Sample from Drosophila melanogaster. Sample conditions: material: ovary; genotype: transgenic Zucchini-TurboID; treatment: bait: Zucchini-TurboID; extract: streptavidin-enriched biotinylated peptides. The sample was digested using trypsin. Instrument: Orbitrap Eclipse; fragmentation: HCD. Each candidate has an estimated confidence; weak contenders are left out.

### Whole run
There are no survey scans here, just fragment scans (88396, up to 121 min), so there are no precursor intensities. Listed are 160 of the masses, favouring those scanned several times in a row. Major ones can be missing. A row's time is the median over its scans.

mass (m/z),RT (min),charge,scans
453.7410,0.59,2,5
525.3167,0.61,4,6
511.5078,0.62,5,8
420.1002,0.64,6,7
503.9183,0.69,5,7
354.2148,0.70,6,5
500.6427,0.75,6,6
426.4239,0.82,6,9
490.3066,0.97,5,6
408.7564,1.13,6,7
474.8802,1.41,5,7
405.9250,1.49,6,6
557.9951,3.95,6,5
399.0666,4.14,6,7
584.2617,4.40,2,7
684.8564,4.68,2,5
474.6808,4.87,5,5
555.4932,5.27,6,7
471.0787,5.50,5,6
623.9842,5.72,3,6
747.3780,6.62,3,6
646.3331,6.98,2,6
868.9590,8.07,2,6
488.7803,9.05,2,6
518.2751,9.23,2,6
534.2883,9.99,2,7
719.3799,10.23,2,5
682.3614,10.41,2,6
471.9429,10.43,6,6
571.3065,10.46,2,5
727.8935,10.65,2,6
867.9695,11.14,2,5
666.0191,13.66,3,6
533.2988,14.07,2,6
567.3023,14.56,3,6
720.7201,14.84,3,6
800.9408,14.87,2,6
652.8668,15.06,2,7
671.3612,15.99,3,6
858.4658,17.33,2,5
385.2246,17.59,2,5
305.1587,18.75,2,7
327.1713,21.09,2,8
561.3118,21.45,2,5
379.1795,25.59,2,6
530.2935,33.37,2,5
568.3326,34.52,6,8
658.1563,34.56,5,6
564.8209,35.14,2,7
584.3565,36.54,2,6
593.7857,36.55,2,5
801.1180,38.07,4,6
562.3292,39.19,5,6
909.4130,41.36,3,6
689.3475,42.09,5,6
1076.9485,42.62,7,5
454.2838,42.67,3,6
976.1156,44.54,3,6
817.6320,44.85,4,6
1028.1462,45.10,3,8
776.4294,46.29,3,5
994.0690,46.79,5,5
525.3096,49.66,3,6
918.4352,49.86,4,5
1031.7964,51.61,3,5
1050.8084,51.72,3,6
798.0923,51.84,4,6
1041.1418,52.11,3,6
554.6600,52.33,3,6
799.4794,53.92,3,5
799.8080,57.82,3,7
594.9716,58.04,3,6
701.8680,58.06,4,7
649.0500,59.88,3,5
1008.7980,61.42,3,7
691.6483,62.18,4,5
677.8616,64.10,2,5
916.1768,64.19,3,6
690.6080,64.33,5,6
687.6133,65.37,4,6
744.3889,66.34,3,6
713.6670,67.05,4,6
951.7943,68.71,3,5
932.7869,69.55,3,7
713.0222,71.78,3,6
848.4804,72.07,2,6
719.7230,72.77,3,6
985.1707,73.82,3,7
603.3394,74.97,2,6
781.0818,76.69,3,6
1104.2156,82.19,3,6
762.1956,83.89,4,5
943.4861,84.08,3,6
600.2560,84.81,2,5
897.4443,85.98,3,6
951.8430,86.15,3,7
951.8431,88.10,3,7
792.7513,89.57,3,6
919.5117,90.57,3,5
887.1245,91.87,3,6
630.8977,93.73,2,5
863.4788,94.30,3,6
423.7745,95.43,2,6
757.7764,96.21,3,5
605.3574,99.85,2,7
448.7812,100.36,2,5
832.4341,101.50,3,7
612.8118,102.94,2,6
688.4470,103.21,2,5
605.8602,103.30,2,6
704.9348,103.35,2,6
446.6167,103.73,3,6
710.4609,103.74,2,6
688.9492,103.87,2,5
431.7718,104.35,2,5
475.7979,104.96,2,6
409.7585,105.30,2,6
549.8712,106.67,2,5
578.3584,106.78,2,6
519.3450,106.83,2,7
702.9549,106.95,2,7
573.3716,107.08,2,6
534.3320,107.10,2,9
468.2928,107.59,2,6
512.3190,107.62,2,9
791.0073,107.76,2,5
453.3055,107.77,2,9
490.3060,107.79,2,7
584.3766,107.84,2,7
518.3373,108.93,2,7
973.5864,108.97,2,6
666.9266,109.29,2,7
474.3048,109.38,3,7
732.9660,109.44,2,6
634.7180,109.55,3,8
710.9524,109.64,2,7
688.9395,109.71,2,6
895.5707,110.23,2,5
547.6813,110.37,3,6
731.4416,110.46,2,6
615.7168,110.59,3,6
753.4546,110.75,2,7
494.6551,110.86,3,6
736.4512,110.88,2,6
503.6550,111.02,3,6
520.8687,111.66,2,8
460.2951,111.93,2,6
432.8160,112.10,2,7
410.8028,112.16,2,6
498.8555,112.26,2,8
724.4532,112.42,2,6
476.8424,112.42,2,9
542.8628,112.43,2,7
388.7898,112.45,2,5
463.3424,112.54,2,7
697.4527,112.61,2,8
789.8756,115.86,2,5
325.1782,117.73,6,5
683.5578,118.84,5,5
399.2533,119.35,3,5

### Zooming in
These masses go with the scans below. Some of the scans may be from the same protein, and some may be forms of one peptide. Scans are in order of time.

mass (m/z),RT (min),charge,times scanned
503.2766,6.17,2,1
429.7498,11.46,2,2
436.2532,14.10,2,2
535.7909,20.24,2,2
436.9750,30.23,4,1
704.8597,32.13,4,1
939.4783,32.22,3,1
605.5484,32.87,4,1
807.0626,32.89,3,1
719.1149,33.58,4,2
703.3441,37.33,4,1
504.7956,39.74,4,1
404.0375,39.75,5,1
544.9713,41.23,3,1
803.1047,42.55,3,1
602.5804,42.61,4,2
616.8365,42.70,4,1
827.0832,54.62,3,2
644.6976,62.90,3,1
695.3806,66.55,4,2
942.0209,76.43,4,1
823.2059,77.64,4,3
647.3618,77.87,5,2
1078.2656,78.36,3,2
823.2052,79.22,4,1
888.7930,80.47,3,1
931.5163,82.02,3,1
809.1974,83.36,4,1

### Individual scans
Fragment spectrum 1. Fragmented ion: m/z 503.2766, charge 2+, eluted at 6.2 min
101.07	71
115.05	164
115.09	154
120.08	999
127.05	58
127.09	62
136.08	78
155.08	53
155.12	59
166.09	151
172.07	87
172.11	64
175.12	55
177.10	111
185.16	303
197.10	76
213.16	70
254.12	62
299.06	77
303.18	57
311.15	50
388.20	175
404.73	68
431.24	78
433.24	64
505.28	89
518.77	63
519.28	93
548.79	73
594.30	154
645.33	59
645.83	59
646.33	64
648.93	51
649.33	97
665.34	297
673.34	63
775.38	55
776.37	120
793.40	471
Marked peaks:
101.07,Q immonium
136.08,Y immonium
175.12,y1
185.16,a2
213.16,b2
303.18,y2
431.24,y3
594.30,y4
665.34,y5
776.37,y6-NH3
793.40,y6
Potential peptides:
1. LVQAYQQR [0.99]

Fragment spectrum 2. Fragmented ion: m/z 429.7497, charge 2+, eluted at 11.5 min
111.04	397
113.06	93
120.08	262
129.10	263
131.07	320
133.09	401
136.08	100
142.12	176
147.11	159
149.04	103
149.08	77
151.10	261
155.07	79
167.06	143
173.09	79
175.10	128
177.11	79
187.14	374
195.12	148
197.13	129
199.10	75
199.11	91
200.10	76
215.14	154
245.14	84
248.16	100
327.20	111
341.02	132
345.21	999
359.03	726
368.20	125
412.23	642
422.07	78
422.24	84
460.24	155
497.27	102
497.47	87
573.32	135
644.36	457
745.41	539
Marked peaks:
129.10,y1-H2O
147.11,y1
187.14,a2
197.13,b2-H2O
215.14,b2
248.16,y2
327.20,y3-H2O
345.21,y3
460.24,y4
573.32,y5
644.36,y6
745.41,y7
Potential peptides:
1. ITALDPTK [0.99]

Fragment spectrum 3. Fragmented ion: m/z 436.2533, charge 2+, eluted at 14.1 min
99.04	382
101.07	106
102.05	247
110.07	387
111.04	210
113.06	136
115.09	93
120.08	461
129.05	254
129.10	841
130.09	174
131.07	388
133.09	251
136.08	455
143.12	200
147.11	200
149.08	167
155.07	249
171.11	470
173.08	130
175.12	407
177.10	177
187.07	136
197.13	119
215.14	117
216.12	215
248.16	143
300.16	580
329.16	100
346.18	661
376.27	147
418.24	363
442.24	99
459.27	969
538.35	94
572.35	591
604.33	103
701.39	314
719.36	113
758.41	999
Marked peaks:
102.05,E immonium
143.12,a2
171.11,b2
175.12,y1
187.07,internal-GE
300.16,b3
329.16,y3-NH3
346.18,y3
442.24,y4-NH3
459.27,y4
572.35,y5
701.39,y6
758.41,y7
Potential peptides:
1. LGEIIGNR [0.99]

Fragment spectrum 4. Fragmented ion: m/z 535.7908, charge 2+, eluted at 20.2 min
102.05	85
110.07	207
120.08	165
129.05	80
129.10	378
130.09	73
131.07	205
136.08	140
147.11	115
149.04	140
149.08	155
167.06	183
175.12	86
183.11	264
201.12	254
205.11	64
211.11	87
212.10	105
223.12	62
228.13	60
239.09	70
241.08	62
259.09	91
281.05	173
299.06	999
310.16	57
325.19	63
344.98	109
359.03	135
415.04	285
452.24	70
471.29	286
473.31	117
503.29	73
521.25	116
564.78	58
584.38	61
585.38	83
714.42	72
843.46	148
Marked peaks:
102.05,a1
129.10,y1-H2O
130.09,y1-NH3
147.11,y1
201.12,a2
211.11,b2-H2O
471.29,y4
584.38,y5
Potential peptides:
1. EVEELPNLK [0.90]

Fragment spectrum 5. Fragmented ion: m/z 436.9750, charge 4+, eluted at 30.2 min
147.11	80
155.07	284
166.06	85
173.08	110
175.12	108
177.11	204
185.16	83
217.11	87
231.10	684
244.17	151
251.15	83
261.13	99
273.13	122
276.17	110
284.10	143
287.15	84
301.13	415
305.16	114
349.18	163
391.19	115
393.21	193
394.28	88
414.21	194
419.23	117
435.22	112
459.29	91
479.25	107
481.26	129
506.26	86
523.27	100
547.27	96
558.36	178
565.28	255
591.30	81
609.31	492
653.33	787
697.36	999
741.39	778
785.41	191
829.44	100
Marked peaks:
231.10,y2
414.21,b3
506.26,y4
Potential peptides:
1. LYHLSQFNHVFKPD [0.45]

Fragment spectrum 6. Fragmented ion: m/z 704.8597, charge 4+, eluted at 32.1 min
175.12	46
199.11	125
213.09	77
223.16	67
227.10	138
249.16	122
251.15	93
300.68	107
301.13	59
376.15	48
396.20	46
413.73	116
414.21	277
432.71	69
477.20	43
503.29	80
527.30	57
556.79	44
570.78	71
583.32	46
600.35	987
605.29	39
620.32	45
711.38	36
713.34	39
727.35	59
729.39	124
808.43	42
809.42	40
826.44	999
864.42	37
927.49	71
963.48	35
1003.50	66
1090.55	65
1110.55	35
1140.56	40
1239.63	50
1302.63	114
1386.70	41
Marked peaks:
175.12,y1
199.11,internal-TP
213.09,internal-PD
223.16,internal-HL-CO
227.10,internal-PE
249.16,a2
251.15,internal-HL
300.68,y5++
301.13,internal-YH
376.15,internal-PDY
396.20,b3-H2O
413.73,y7++
414.21,b3
477.20,internal-PDYT
503.29,y4
527.30,b4
570.78,b9++
583.32,y5-NH3
600.35,y5
620.32,b10++
711.38,y6-H2O
729.39,y6
808.43,y7-H2O
809.42,y7-NH3
826.44,y7
927.49,y8
1003.50,b8
1090.55,y9
1140.56,b9
1239.63,b10
1302.63,y11
1386.70,b11
Potential peptides:
1. LYHLSQFNHVFKPDYTPEPSQIR [0.99]

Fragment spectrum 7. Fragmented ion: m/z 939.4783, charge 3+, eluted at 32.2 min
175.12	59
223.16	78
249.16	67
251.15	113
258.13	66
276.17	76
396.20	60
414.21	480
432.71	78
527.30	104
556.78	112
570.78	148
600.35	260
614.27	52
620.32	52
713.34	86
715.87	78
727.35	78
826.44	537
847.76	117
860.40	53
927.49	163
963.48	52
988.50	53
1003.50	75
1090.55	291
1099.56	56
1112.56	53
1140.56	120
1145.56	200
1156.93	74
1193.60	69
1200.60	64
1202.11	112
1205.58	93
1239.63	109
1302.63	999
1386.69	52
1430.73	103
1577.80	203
The same neutral mass as scan 6, in a different charge state and at about the same time. The peaks in common include that scan's b10++, b11, y1, y5, y7, y8, y9 and y11.
Marked peaks:
175.12,y1
223.16,internal-HL-CO
249.16,a2
251.15,internal-HL
276.17,internal-FK
396.20,b3-H2O
414.21,b3
527.30,b4
570.78,b9++
600.35,y5
620.32,b10++
715.87,y12++
826.44,y7
927.49,y8
1003.50,b8
1090.55,y9
1112.56,a9
1140.56,b9
1145.56,y19++
1193.60,y20-NH3++
1202.11,y20++
1205.58,y10
1239.63,b10
1302.63,y11
1386.69,b11
1430.73,y12
1577.80,y13
Potential peptides:
1. LYHLSQFNHVFKPDYTPEPSQIR [0.99]

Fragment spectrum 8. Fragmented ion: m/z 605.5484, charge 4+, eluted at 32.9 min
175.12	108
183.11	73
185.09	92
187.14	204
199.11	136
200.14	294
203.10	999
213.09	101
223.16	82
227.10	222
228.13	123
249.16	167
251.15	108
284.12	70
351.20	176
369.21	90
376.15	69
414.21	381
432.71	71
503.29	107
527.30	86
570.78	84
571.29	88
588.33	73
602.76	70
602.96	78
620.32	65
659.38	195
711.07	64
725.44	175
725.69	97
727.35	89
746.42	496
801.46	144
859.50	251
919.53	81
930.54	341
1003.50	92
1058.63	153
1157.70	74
Compared with scan 6, the neutral mass is about 397.25 Da lighter. Shared peaks include scan 6's b3, b4, b8, b9++ and b10++. Moved by the same mass: that scan's y5 to 203.10 (y2 here).
Marked peaks:
185.09,y2-H2O
203.10,y2
249.16,a2
376.15,internal-PDY
414.21,b3
527.30,b4
570.78,b9++
571.29,b9++ isotope
620.32,b10++
1003.50,b8
Potential peptides:
1. LYHLSQFNHVFKPDYTPEPS [0.90]

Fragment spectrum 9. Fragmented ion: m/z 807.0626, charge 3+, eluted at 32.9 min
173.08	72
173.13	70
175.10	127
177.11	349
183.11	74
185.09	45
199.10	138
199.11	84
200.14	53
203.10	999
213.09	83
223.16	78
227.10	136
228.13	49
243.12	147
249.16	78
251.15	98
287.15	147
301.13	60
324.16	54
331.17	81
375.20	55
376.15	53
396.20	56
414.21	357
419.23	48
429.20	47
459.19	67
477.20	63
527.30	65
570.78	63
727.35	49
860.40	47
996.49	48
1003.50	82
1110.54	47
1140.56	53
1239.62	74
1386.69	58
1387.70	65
The same neutral mass as scan 8, at another charge and at about the same time. Recurring here: that scan's b3, b4, b8, b9++ and y2.
Marked peaks:
185.09,y2-H2O
199.11,internal-TP
203.10,y2
213.09,internal-PD
223.16,internal-HL-CO
227.10,internal-PE
249.16,a2
251.15,internal-HL
301.13,internal-YH
324.16,internal-PEP
376.15,internal-PDY
396.20,b3-H2O
414.21,b3
429.20,y4
477.20,internal-PDYT
527.30,b4
570.78,b9++
1003.50,b8
1140.56,b9
1239.62,b10
1386.69,b11
Potential peptides:
1. LYHLSQFNHVFKPDYTPEPS [0.90]

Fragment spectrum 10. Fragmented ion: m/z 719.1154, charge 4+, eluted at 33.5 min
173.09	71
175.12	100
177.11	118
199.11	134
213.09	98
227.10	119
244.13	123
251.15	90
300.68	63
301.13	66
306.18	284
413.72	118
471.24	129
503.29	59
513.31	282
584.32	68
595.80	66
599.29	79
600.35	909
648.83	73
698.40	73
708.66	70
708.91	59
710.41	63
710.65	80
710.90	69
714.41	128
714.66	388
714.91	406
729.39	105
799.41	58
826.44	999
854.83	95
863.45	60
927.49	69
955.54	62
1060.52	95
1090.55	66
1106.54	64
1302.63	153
Relative to scan 7, the neutral mass is about 57.02 Da heavier. The peaks in common include that scan's y1, y5, y7, y8, y9 and y11. Moved by the same mass, divided by the ion's charge: scan 7's b3 to 471.24, b4 to 584.32, b8 to 1060.52, b9++ to 599.29, b10++ to 648.83.
Marked peaks:
175.12,y1
199.11,internal-TP
213.09,internal-PD
227.10,internal-PE
251.15,internal-HL
300.68,y5++
301.13,internal-YH
306.18,a2
413.72,y7++
471.24,b3
503.29,y4
584.32,b4
599.29,b9++
600.35,y5
648.83,b10++
729.39,y6
799.41,b6
826.44,y7
927.49,y8
1060.52,b8
1090.55,y9
1302.63,y11
Potential peptides:
1. (cam)-LYHLSQFNHVFKPDYTPEPSQIR [0.60]
2. LYH(cam)LSQFNHVFKPDYTPEPSQIR [0.15]
These differ only in where the modification sits.

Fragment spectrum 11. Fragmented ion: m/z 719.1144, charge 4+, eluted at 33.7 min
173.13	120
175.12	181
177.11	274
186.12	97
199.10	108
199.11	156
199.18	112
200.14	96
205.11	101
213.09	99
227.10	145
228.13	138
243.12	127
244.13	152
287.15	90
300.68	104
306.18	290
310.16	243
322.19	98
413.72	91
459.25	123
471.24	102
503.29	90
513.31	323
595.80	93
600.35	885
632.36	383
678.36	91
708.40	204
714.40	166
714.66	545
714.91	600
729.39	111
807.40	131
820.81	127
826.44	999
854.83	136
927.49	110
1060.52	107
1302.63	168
Marked peaks:
175.12,y1
300.68,y5++
306.18,a2
413.72,y7++
471.24,b3
503.29,y4
600.35,y5
729.39,y6
826.44,y7
927.49,y8
1060.52,b8
1302.63,y11
Potential peptides:
1. (cam)-LYHLSQFNHVFKPDYTPEPSQIR [0.30]
2. LYH(cam)LSQFNHVFKPDYTPEPSQIR [0.10]
These differ only in where the modification sits.

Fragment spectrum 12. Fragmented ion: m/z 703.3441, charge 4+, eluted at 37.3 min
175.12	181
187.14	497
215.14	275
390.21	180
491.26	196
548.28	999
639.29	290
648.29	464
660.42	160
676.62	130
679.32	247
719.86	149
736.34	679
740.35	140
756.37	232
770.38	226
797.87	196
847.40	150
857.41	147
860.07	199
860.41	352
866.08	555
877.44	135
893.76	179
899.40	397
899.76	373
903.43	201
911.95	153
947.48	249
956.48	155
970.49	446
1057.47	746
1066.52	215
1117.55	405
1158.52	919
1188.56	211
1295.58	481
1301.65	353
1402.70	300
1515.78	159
Marked peaks:
175.12,y1
187.14,a2
215.14,b2
390.21,y3
491.26,y4
548.28,y5
639.29,y12-H2O++
648.29,y12++
679.32,y6
736.34,y7
740.35,y14++
797.87,y15++
847.40,y16++
866.08,y25+++
877.44,b17++
899.40,y8
899.76,y26+++
911.95,b18-H2O++
947.48,b19-H2O++
956.48,b19++
970.49,b10
1057.47,y10
1066.52,b21++
1158.52,y11
1295.58,y12
1402.70,b14
1515.78,b15
Potential peptides:
1. LTGLARGDADFVDAIHTSAYGMGTSQR [0.99]

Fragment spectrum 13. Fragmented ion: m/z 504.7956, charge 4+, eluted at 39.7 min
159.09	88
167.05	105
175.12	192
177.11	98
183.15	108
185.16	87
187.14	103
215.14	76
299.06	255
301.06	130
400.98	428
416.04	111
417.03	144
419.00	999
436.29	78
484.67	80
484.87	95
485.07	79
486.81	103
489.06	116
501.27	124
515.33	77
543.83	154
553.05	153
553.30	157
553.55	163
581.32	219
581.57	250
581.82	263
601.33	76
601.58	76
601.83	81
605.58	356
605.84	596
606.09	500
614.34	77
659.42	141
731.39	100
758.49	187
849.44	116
Marked peaks:
175.12,y1
436.29,y7++
486.81,y8++
543.83,y9++
659.42,y5
758.49,y6
Potential peptides:
1. GQKIEFNLNTLVEKVKR [0.90]

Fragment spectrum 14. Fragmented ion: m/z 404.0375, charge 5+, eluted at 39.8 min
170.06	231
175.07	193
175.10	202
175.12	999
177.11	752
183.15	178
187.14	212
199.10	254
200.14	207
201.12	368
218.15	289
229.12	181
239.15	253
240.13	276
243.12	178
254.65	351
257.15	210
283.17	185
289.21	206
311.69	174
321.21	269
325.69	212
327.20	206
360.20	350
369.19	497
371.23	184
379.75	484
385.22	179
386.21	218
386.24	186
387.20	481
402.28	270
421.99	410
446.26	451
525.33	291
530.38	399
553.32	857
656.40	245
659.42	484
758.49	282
Same neutral mass as scan 13, at another charge and at about the same time. The peaks in common include that scan's y1, y5 and y6.
Marked peaks:
175.12,y1
321.21,y5-H2O++
371.23,internal-KIE
379.75,y6++
402.28,y3
530.38,y4
659.42,y5
758.49,y6
Potential peptides:
1. GQKIEFNLNTLVEKVKR [0.90]

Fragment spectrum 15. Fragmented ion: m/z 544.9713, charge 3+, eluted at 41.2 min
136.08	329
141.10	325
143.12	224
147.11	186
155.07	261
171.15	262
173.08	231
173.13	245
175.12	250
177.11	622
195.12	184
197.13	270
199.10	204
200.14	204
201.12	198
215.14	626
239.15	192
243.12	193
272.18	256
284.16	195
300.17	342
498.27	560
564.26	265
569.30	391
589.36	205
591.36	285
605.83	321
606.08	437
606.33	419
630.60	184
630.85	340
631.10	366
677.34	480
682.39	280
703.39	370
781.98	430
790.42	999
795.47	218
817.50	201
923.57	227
Marked peaks:
147.11,y1
589.36,y5
703.39,y6
Potential peptides:
1. GQKIEFNLNTLVEK [0.60]
Probable second peptide in the scan: EITSLAPSTIKIKIIAPPER (4+, m/z 545.08): y1 175.12, y4 498.27, y5 569.30, y6 682.39, y7 795.47, y8 923.57

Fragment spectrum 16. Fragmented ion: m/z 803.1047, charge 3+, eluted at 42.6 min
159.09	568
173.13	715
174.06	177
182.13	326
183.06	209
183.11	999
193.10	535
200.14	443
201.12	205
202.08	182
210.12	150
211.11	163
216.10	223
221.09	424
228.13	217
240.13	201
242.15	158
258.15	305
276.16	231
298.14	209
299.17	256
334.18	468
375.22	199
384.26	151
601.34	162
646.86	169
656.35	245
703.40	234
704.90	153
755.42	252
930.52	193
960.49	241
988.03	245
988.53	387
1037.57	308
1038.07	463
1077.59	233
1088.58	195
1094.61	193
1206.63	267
Marked peaks:
193.10,a2
221.09,b2
258.15,y2-H2O
276.16,y2
334.18,b3
375.22,y3
601.34,b11++
703.40,y6
930.52,y8
960.49,b9
988.03,y17++
988.53,y17++ isotope
1037.57,y18++
1038.07,y18++ isotope
1077.59,y9
1088.58,b10
1206.63,y10
Potential peptides:
1. GYIVGERGQKIEFNLNTLVEK [0.99]

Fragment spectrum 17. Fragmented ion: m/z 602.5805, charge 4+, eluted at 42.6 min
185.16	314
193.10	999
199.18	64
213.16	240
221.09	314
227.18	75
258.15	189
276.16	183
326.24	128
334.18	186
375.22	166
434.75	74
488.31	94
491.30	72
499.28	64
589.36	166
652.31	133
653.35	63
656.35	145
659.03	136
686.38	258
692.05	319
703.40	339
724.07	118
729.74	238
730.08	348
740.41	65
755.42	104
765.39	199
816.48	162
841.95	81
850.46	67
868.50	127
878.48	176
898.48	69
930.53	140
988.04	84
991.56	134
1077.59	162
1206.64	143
The same neutral mass as scan 16, at another charge and at about the same time. Shared peaks include scan 16's b3, y2, y3, y6, y8, y9, y10 and y17++.
Marked peaks:
185.16,internal-IV-CO
193.10,a2
213.16,internal-IV
221.09,b2
258.15,y2-H2O
276.16,y2
334.18,b3
375.22,y3
488.31,y4
589.36,y5
659.03,y17+++
686.38,y6-NH3
692.05,y18+++
703.40,y6
729.74,y19+++
730.08,y19+++ isotope
816.48,y7
930.53,y8
988.04,y17++
1077.59,y9
1206.64,y10
Potential peptides:
1. GYIVGERGQKIEFNLNTLVEK [0.99]

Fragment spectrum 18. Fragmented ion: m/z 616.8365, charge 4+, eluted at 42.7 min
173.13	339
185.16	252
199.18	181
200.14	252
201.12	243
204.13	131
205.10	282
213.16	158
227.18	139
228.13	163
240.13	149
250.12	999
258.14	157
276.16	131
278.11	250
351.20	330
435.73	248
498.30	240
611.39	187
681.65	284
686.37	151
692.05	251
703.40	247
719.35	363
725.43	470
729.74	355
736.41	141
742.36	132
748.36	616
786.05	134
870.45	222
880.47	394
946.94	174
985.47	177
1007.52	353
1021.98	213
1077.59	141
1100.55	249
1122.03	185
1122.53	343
Marked peaks:
250.12,a2
258.14,y2-H2O
276.16,y2
278.11,b2
686.37,y6-NH3
692.05,y18+++
703.40,y6
729.74,y19+++
1077.59,y9
Potential peptides:
1. (cam)-GYIVGERGQKIEFNLNTLVEK [0.35]

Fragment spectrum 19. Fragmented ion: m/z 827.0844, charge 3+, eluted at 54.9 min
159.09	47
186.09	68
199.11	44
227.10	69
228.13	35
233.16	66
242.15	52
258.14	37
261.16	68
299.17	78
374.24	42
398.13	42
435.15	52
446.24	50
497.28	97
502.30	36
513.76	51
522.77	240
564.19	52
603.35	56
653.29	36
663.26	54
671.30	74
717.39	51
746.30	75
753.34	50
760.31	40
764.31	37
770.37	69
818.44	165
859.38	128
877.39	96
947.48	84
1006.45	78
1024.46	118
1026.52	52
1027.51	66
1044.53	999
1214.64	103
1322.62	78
Marked peaks:
186.09,internal-QG
199.11,internal-PE-CO
227.10,internal-PE
228.13,internal-QV
233.16,internal-IF-CO
242.15,internal-IQ
258.14,y2-NH3
261.16,internal-IF
299.17,internal-IQG
374.24,y3
435.15,b4
446.24,internal-FIQG
502.30,y4
513.76,y9-H2O++
522.77,y9++
564.19,b5
603.35,y5
663.26,b6
671.30,internal-PETNTQ
717.39,y6
746.30,b7-H2O
764.31,b7
818.44,y7
859.38,b8-H2O
877.39,b8
947.48,y8
1006.45,b9-H2O
1024.46,b9
1026.52,y9-H2O
1027.51,y9-NH3
1044.53,y9
1214.64,y11
1322.62,b12
Potential peptides:
1. FGDDEVTIFIQGLPETNTQVQK [0.99]

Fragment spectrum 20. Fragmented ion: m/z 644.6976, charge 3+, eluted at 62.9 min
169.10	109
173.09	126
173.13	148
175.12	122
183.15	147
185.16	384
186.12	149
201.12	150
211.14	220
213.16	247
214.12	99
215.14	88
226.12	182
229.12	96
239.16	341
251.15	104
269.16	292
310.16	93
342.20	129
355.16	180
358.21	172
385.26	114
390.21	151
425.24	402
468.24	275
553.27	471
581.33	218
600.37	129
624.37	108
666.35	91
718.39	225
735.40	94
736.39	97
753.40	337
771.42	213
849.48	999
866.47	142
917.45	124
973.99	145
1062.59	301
Marked peaks:
173.13,internal-TV-CO
185.16,a2
186.12,internal-VN-CO
201.12,internal-TV
213.16,b2
214.12,internal-VN
215.14,internal-LT
226.12,internal-PQ
229.12,internal-VE
251.15,y2-H2O
269.16,y2
342.20,b3
355.16,internal-PQE
425.24,y7++
468.24,internal-PQEI
581.33,y10++
624.37,y5
718.39,internal-PQEIIH
735.40,y6-NH3
771.42,b7
849.48,y7
1062.59,y9
Potential peptides:
1. LVELTNTVNVPQEIIHL [0.90]

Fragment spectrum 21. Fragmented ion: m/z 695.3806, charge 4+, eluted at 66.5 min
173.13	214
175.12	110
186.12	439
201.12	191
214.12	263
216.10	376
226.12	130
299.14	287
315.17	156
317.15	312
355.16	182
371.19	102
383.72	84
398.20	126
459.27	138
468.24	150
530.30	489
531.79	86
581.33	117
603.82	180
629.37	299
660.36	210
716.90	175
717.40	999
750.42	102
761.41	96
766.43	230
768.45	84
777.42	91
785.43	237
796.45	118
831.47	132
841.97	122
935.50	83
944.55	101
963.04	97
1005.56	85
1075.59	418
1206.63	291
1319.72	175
Marked peaks:
173.13,internal-TV-CO
175.12,y1
186.12,internal-VN-CO
201.12,internal-TV
214.12,internal-VN
216.10,b2
226.12,internal-PQ
299.14,b3-H2O
315.17,internal-NTV
317.15,b3
355.16,internal-PQE
371.19,internal-QEI
383.72,y8++
398.20,b4-H2O
459.27,y5
468.24,internal-PQEI
530.30,y6
531.79,y12++
581.33,internal-PQEII
603.82,y14++
629.37,y7
660.36,y15++
716.90,y16++
717.40,y22+++
766.43,y8
785.43,y17++
841.97,y18++
963.04,y20++
1005.56,y11
1075.59,y22++
1206.63,y14
1319.72,y15
Potential peptides:
1. TNTVNVPQEIIHLIGSGPAAHVAGVAGR [0.99]

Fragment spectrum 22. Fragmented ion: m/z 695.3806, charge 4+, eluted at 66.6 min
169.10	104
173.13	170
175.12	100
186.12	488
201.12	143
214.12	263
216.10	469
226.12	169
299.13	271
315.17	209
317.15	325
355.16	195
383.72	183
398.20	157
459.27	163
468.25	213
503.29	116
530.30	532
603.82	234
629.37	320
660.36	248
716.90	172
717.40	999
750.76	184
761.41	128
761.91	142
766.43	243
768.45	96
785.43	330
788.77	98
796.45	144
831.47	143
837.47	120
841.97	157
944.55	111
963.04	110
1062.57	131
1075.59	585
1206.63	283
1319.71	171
Same precursor as scan 21 and at about the same time. Shared peaks include that scan's y14++, y15, y15++, y16++, y17++, y18++, y20++ and y22+++.
Marked peaks:
169.10,internal-PA
173.13,internal-TV-CO
175.12,y1
186.12,internal-VN-CO
201.12,internal-TV
214.12,internal-VN
216.10,b2
226.12,internal-PQ
299.13,b3-H2O
315.17,internal-NTV
317.15,b3
355.16,internal-PQE
383.72,y8++
398.20,b4-H2O
459.27,y5
468.25,internal-PQEI
503.29,y11++
530.30,y6
603.82,y14++
629.37,y7
660.36,y15++
716.90,y16++
717.40,y22+++
766.43,y8
785.43,y17++
837.47,y9
841.97,y18++
963.04,y20++
1062.57,y12
1206.63,y14
1319.71,y15
Potential peptides:
1. TNTVNVPQEIIHLIGSGPAAHVAGVAGR [0.99]

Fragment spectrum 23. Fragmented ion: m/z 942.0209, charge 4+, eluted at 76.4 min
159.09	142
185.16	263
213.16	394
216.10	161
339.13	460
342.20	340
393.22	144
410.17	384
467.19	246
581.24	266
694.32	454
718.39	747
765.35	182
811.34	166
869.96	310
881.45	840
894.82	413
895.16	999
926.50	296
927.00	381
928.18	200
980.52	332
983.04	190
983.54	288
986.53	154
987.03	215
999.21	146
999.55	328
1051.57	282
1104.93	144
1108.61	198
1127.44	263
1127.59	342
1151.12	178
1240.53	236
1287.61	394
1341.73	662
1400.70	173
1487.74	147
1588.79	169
Against scan 20, the neutral mass is about 1832.98 Da heavier. Recurring here: that scan's b2 and b3. Moved by the same mass, divided by the ion's charge: scan 20's y7++ to 1341.73 (y26++ here).
Marked peaks:
185.16,a2
213.16,b2
342.20,b3
718.39,internal-PQEIIH
869.96,y18++
894.82,y26+++
895.16,y26+++ isotope
926.50,y19++
927.00,y19++ isotope
983.04,y20++
983.54,y20++ isotope
1051.57,y21++
1341.73,y26++
Potential peptides:
1. LVELTNTVNVPQEIIHLIGSGPAAHVAGVAGRQFTR [0.60]

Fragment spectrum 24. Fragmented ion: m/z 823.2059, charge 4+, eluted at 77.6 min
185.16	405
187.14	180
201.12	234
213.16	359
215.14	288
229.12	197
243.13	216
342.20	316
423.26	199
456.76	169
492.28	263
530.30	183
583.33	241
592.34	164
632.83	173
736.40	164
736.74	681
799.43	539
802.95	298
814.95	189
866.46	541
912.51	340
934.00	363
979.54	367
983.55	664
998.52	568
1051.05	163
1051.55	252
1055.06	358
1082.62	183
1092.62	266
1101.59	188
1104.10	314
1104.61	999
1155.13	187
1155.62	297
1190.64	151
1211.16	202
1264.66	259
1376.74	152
Marked peaks:
185.16,a2
213.16,b2
342.20,b3
530.30,y6
736.40,y22+++
1104.10,y22++
1376.74,y15
Potential peptides:
1. LVELTNTVNVPQEIIHLIGSGPAAH(cam)VAGVAGR [0.35]

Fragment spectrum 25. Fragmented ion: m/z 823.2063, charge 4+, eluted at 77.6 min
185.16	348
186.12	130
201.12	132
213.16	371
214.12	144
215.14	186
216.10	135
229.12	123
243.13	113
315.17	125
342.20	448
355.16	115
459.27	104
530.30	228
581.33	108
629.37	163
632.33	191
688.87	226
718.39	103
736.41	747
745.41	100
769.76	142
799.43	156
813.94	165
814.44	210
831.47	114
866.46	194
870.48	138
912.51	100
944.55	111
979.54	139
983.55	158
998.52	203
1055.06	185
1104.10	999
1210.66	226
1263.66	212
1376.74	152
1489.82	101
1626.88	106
Marked peaks:
185.16,a2
186.12,internal-VN-CO
201.12,internal-TV
213.16,b2
214.12,internal-VN
215.14,internal-LT
216.10,internal-TN
229.12,internal-VE
243.13,internal-EL
315.17,internal-NTV
342.20,b3
355.16,internal-PQE
459.27,y5
530.30,y6
581.33,internal-PQEII
629.37,y7
632.33,y14++
688.87,y15++
718.39,internal-PQEIIH
736.41,y22+++
745.41,y16++
813.94,y17++
814.44,y17++ isotope
870.48,b8
1104.10,y22++
1210.66,y24++
1263.66,y14
1376.74,y15
1489.82,y16
1626.88,y17
Potential peptides:
1. LVELTNTVNVPQEIIHLIGSGPAAH(cam)VAGVAGR [0.35]

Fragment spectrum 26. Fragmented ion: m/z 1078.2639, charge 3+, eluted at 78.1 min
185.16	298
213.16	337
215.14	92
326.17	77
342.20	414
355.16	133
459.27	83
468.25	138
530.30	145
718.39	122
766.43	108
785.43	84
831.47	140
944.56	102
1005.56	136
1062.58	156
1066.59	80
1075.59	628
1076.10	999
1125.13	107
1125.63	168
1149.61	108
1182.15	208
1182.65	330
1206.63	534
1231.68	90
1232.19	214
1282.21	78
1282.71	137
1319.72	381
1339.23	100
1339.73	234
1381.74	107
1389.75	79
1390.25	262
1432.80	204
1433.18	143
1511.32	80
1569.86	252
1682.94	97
Against scan 21, the neutral mass is about 454.28 Da heavier. The peaks in common include scan 21's y5, y6, y8, y11, y14, y15, y17++ and y22++.
Marked peaks:
185.16,a2
213.16,b2
215.14,internal-LT
342.20,b3
355.16,internal-PQE
459.27,y5
468.25,internal-PQEI
530.30,y6
718.39,internal-PQEIIH
766.43,y8
785.43,y17++
1005.56,y11
1062.58,y12
1075.59,y22++
1076.10,y22++ isotope
1125.13,y23++
1125.63,y23++ isotope
1149.61,y13
1182.15,y24++
1182.65,y24++ isotope
1206.63,y14
1231.68,y25++
1232.19,y25++ isotope
1282.21,y26++
1282.71,y26++ isotope
1319.72,y15
1339.23,y27++
1339.73,y27++ isotope
1389.75,y28++
1432.80,y16
1569.86,y17
1682.94,y18
Potential peptides:
1. LVELTNTVNVPQEIIHLIGSGPAAHVAGVAGR [0.99]

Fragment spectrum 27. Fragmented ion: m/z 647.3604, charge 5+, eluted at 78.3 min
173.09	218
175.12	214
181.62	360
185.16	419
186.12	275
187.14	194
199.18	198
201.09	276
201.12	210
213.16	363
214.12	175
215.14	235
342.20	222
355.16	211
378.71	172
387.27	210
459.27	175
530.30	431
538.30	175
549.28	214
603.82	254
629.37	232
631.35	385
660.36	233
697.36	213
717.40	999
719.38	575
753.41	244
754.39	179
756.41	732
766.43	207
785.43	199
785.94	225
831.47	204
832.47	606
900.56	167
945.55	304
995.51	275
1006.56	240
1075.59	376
The same neutral mass as scan 26, at another charge and at about the same time. Shared peaks include that scan's b2, b3, y5, y6, y8, y17++ and y22++.
Marked peaks:
175.12,y1
185.16,a2
186.12,internal-VN-CO
187.14,internal-LT-CO
201.12,internal-TV
213.16,b2
214.12,internal-VN
215.14,internal-LT
342.20,b3
355.16,internal-PQE
459.27,y5
530.30,y6
603.82,y14++
629.37,y7
660.36,y15++
717.40,y22+++
753.41,b7-H2O
766.43,y8
785.43,y17++
785.94,y17++ isotope
1075.59,y22++
Potential peptides:
1. LVELTNTVNVPQEIIHLIGSGPAAHVAGVAGR [0.90]

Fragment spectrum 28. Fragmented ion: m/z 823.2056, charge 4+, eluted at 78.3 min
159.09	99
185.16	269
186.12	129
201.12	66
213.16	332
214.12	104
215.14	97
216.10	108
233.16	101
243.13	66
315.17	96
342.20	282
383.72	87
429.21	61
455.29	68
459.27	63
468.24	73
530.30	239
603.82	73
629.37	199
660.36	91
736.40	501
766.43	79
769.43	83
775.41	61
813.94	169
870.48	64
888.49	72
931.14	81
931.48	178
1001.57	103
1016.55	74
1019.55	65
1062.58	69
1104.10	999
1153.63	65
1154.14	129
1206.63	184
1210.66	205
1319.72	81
Marked peaks:
185.16,a2
186.12,internal-VN-CO
201.12,internal-TV
213.16,b2
214.12,internal-VN
215.14,internal-LT
216.10,internal-TN
243.13,internal-EL
315.17,internal-NTV
342.20,b3
383.72,y8++
429.21,internal-NTVN
455.29,b4
459.27,y5
468.24,internal-PQEI
530.30,y6
603.82,y14++
629.37,y7
660.36,y15++
736.40,y22+++
766.43,y8
769.43,y23+++
775.41,internal-PQEIIH(cam)
813.94,y17++
1062.58,y12
1104.10,y22++
1153.63,y23++
1154.14,y23++ isotope
1206.63,y14
1210.66,y24++
1319.72,y15
Potential peptides:
1. LVELTNTVNVPQEIIH(cam)LIGSGPAAHVAGVAGR [0.40]

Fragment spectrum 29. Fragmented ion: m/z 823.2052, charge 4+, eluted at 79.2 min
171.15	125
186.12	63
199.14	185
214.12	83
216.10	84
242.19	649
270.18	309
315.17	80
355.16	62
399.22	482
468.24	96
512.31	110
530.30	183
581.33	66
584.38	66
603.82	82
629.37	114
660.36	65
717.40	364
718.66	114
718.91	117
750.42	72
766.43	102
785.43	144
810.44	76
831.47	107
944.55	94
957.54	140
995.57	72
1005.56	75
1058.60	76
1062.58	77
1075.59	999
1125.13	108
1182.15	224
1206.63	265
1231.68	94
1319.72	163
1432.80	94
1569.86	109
Compared with scan 26, the neutral mass is about 57.02 Da heavier. Recurring here: that scan's y15, y16, y17, y17++, y22++, y23++, y24++ and y25++. Shifted by that mass: scan 26's b2 to 270.18, b3 to 399.22.
Marked peaks:
186.12,internal-VN-CO
214.12,internal-VN
216.10,internal-TN
242.19,a2
270.18,b2
315.17,internal-NTV
355.16,internal-PQE
399.22,b3
468.24,internal-PQEI
512.31,b4
530.30,y6
581.33,internal-PQEII
603.82,y14++
629.37,y7
660.36,y15++
717.40,y22+++
750.42,y23+++
766.43,y8
785.43,y17++
810.44,b7-H2O
1005.56,y11
1062.58,y12
1075.59,y22++
1125.13,y23++
1182.15,y24++
1206.63,y14
1231.68,y25++
1319.72,y15
1432.80,y16
1569.86,y17
Potential peptides:
1. (cam)-LVELTNTVNVPQEIIHLIGSGPAAHVAGVAGR [0.70]

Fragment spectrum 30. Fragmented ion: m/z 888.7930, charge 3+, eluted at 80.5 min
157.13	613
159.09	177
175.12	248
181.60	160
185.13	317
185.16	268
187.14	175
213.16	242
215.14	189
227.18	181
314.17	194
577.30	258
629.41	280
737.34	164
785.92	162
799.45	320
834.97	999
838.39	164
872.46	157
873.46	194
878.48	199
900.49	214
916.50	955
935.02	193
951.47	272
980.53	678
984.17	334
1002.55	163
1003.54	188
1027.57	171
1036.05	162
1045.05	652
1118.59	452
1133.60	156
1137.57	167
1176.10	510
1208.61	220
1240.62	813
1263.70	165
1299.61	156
Marked peaks:
157.13,a2
175.12,y1
185.13,b2
187.14,internal-TL-CO
215.14,internal-TL
227.18,internal-II
314.17,b3
799.45,y14++
834.97,y15++
916.50,y16++
980.53,y17++
1036.05,y18-H2O++
1045.05,y18++
1118.59,y19++
1176.10,y20++
1240.62,y21++
Potential peptides:
1. AIEDFEQYATLNIERLGEIIGNR [0.90]

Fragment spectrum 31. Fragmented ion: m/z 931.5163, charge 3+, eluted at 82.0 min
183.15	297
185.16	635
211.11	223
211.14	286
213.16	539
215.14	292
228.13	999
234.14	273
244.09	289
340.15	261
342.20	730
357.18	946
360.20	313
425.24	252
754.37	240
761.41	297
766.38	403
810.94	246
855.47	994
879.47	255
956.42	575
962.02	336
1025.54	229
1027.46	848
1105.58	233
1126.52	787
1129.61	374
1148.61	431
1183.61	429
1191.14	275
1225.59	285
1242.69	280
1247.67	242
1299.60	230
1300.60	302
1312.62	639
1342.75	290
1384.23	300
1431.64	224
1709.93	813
Against scan 27, the neutral mass is about 440.24 Da lighter. Shared peaks include that scan's b2 and b3. Shifted by that mass, divided by the ion's charge: scan 27's y22++ to 855.47 (y17++ here).
Marked peaks:
185.16,a2
213.16,b2
342.20,b3
766.38,y9
855.47,y17++
879.47,y10
962.02,y19++
1129.61,y12
1242.69,y13
1709.93,y17
Potential peptides:
1. LVELTNTVNVPQEIIHLIGSGPAAHVA [0.90]

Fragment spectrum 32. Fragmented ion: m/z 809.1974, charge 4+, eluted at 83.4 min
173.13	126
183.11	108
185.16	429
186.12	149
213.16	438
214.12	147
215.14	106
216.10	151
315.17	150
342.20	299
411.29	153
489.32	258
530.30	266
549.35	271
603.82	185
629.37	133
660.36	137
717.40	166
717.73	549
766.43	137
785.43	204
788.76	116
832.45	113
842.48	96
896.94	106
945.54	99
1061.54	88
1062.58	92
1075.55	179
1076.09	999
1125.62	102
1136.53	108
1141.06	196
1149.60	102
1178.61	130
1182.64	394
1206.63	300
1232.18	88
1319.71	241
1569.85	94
Relative to scan 26, this peptide measures about 0.99 Da heavier. The peaks in common include that scan's y6, y8, y12, y13, y14, y15, y17 and y17++. Shifted by that mass, divided by the ion's charge: scan 26's y22++ to 1076.09, y23++ to 1125.62, y24++ to 1182.64, y25++ to 1232.18.
Marked peaks:
185.16,a2
186.12,internal-VN-CO
213.16,b2
214.12,internal-VN
215.14,internal-LT
216.10,internal-TN
315.17,internal-NTV
342.20,b3
530.30,y6
603.82,y14++
629.37,y7
660.36,y15++
717.73,y22+++
766.43,y8
785.43,y17++
788.76,y24+++
1062.58,y12
1076.09,y22++
1125.62,y23++
1149.60,y13
1182.64,y24++
1206.63,y14
1232.18,y25++
1319.71,y15
1569.85,y17
Potential peptides:
1. LVELTNTVNVPQ(deam)EIIHLIGSGPAAHVAGVAGR [0.80]

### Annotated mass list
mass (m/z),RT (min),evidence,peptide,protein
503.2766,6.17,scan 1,LVQAYQQR,Yp2
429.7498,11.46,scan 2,ITALDPTK,Yp2
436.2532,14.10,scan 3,LGEIIGNR,Yp2
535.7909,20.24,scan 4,EVEELPNLK,Yp2
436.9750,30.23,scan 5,LYHLSQFNHVFKPD (only a guess),"Yp2, if the peptide is right"
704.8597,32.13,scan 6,LYHLSQFNHVFKPDYTPEPSQIR,Yp2
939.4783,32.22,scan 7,LYHLSQFNHVFKPDYTPEPSQIR,Yp2
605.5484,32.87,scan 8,LYHLSQFNHVFKPDYTPEPS,Yp2
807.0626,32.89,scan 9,LYHLSQFNHVFKPDYTPEPS,Yp2
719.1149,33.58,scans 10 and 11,(cam)-LYHLSQFNHVFKPDYTPEPSQIR (uncertain),"Yp2, if the peptide is right"
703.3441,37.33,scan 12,LTGLARGDADFVDAIHTSAYGMGTSQR,Yp2
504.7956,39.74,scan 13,GQKIEFNLNTLVEKVKR,Yp2
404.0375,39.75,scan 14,GQKIEFNLNTLVEKVKR,Yp2
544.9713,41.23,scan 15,GQKIEFNLNTLVEK (uncertain),"Yp2, if the peptide is right"
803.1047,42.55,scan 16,GYIVGERGQKIEFNLNTLVEK,Yp2
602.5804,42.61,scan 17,GYIVGERGQKIEFNLNTLVEK,Yp2
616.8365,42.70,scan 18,(cam)-GYIVGERGQKIEFNLNTLVEK (only a guess),"Yp2, if the peptide is right"
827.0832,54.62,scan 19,FGDDEVTIFIQGLPETNTQVQK,Yp2
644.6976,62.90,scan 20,LVELTNTVNVPQEIIHL,Yp2
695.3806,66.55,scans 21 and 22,TNTVNVPQEIIHLIGSGPAAHVAGVAGR,Yp2
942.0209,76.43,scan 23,LVELTNTVNVPQEIIHLIGSGPAAHVAGVAGRQFTR (uncertain),"Yp2, if the peptide is right"
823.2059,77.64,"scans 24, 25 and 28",LVELTNTVNVPQEIIH(cam)LIGSGPAAHVAGVAGR (only a guess),"Yp2, if the peptide is right"
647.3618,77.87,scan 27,LVELTNTVNVPQEIIHLIGSGPAAHVAGVAGR,Yp2
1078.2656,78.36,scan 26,LVELTNTVNVPQEIIHLIGSGPAAHVAGVAGR,Yp2
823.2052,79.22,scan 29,(cam)-LVELTNTVNVPQEIIHLIGSGPAAHVAGVAGR (uncertain),"Yp2, if the peptide is right"
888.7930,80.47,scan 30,AIEDFEQYATLNIERLGEIIGNR,Yp2
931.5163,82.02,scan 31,LVELTNTVNVPQEIIHLIGSGPAAHVA,Yp2
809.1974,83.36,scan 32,LVELTNTVNVPQ(deam)EIIHLIGSGPAAHVAGVAGR (uncertain),"Yp2, if the peptide is right"

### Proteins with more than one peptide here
- Scans 1, 2, 3, 4, 6, 7, 8, 9, 12, 13, 14, 16, 17, 19, 20, 21, 22, 26, 27, 30 and 31: 15 peptides of Vitellogenin-2 (Yp2, P02844). These scans cover residues 48-56, 78-124, 128-149, 154-161, 213-267, 280-287 and 296-322 of its 442 residues. Scans 5, 10, 11, 15, 18, 23, 24, 25, 28, 29 and 32 may belong here too.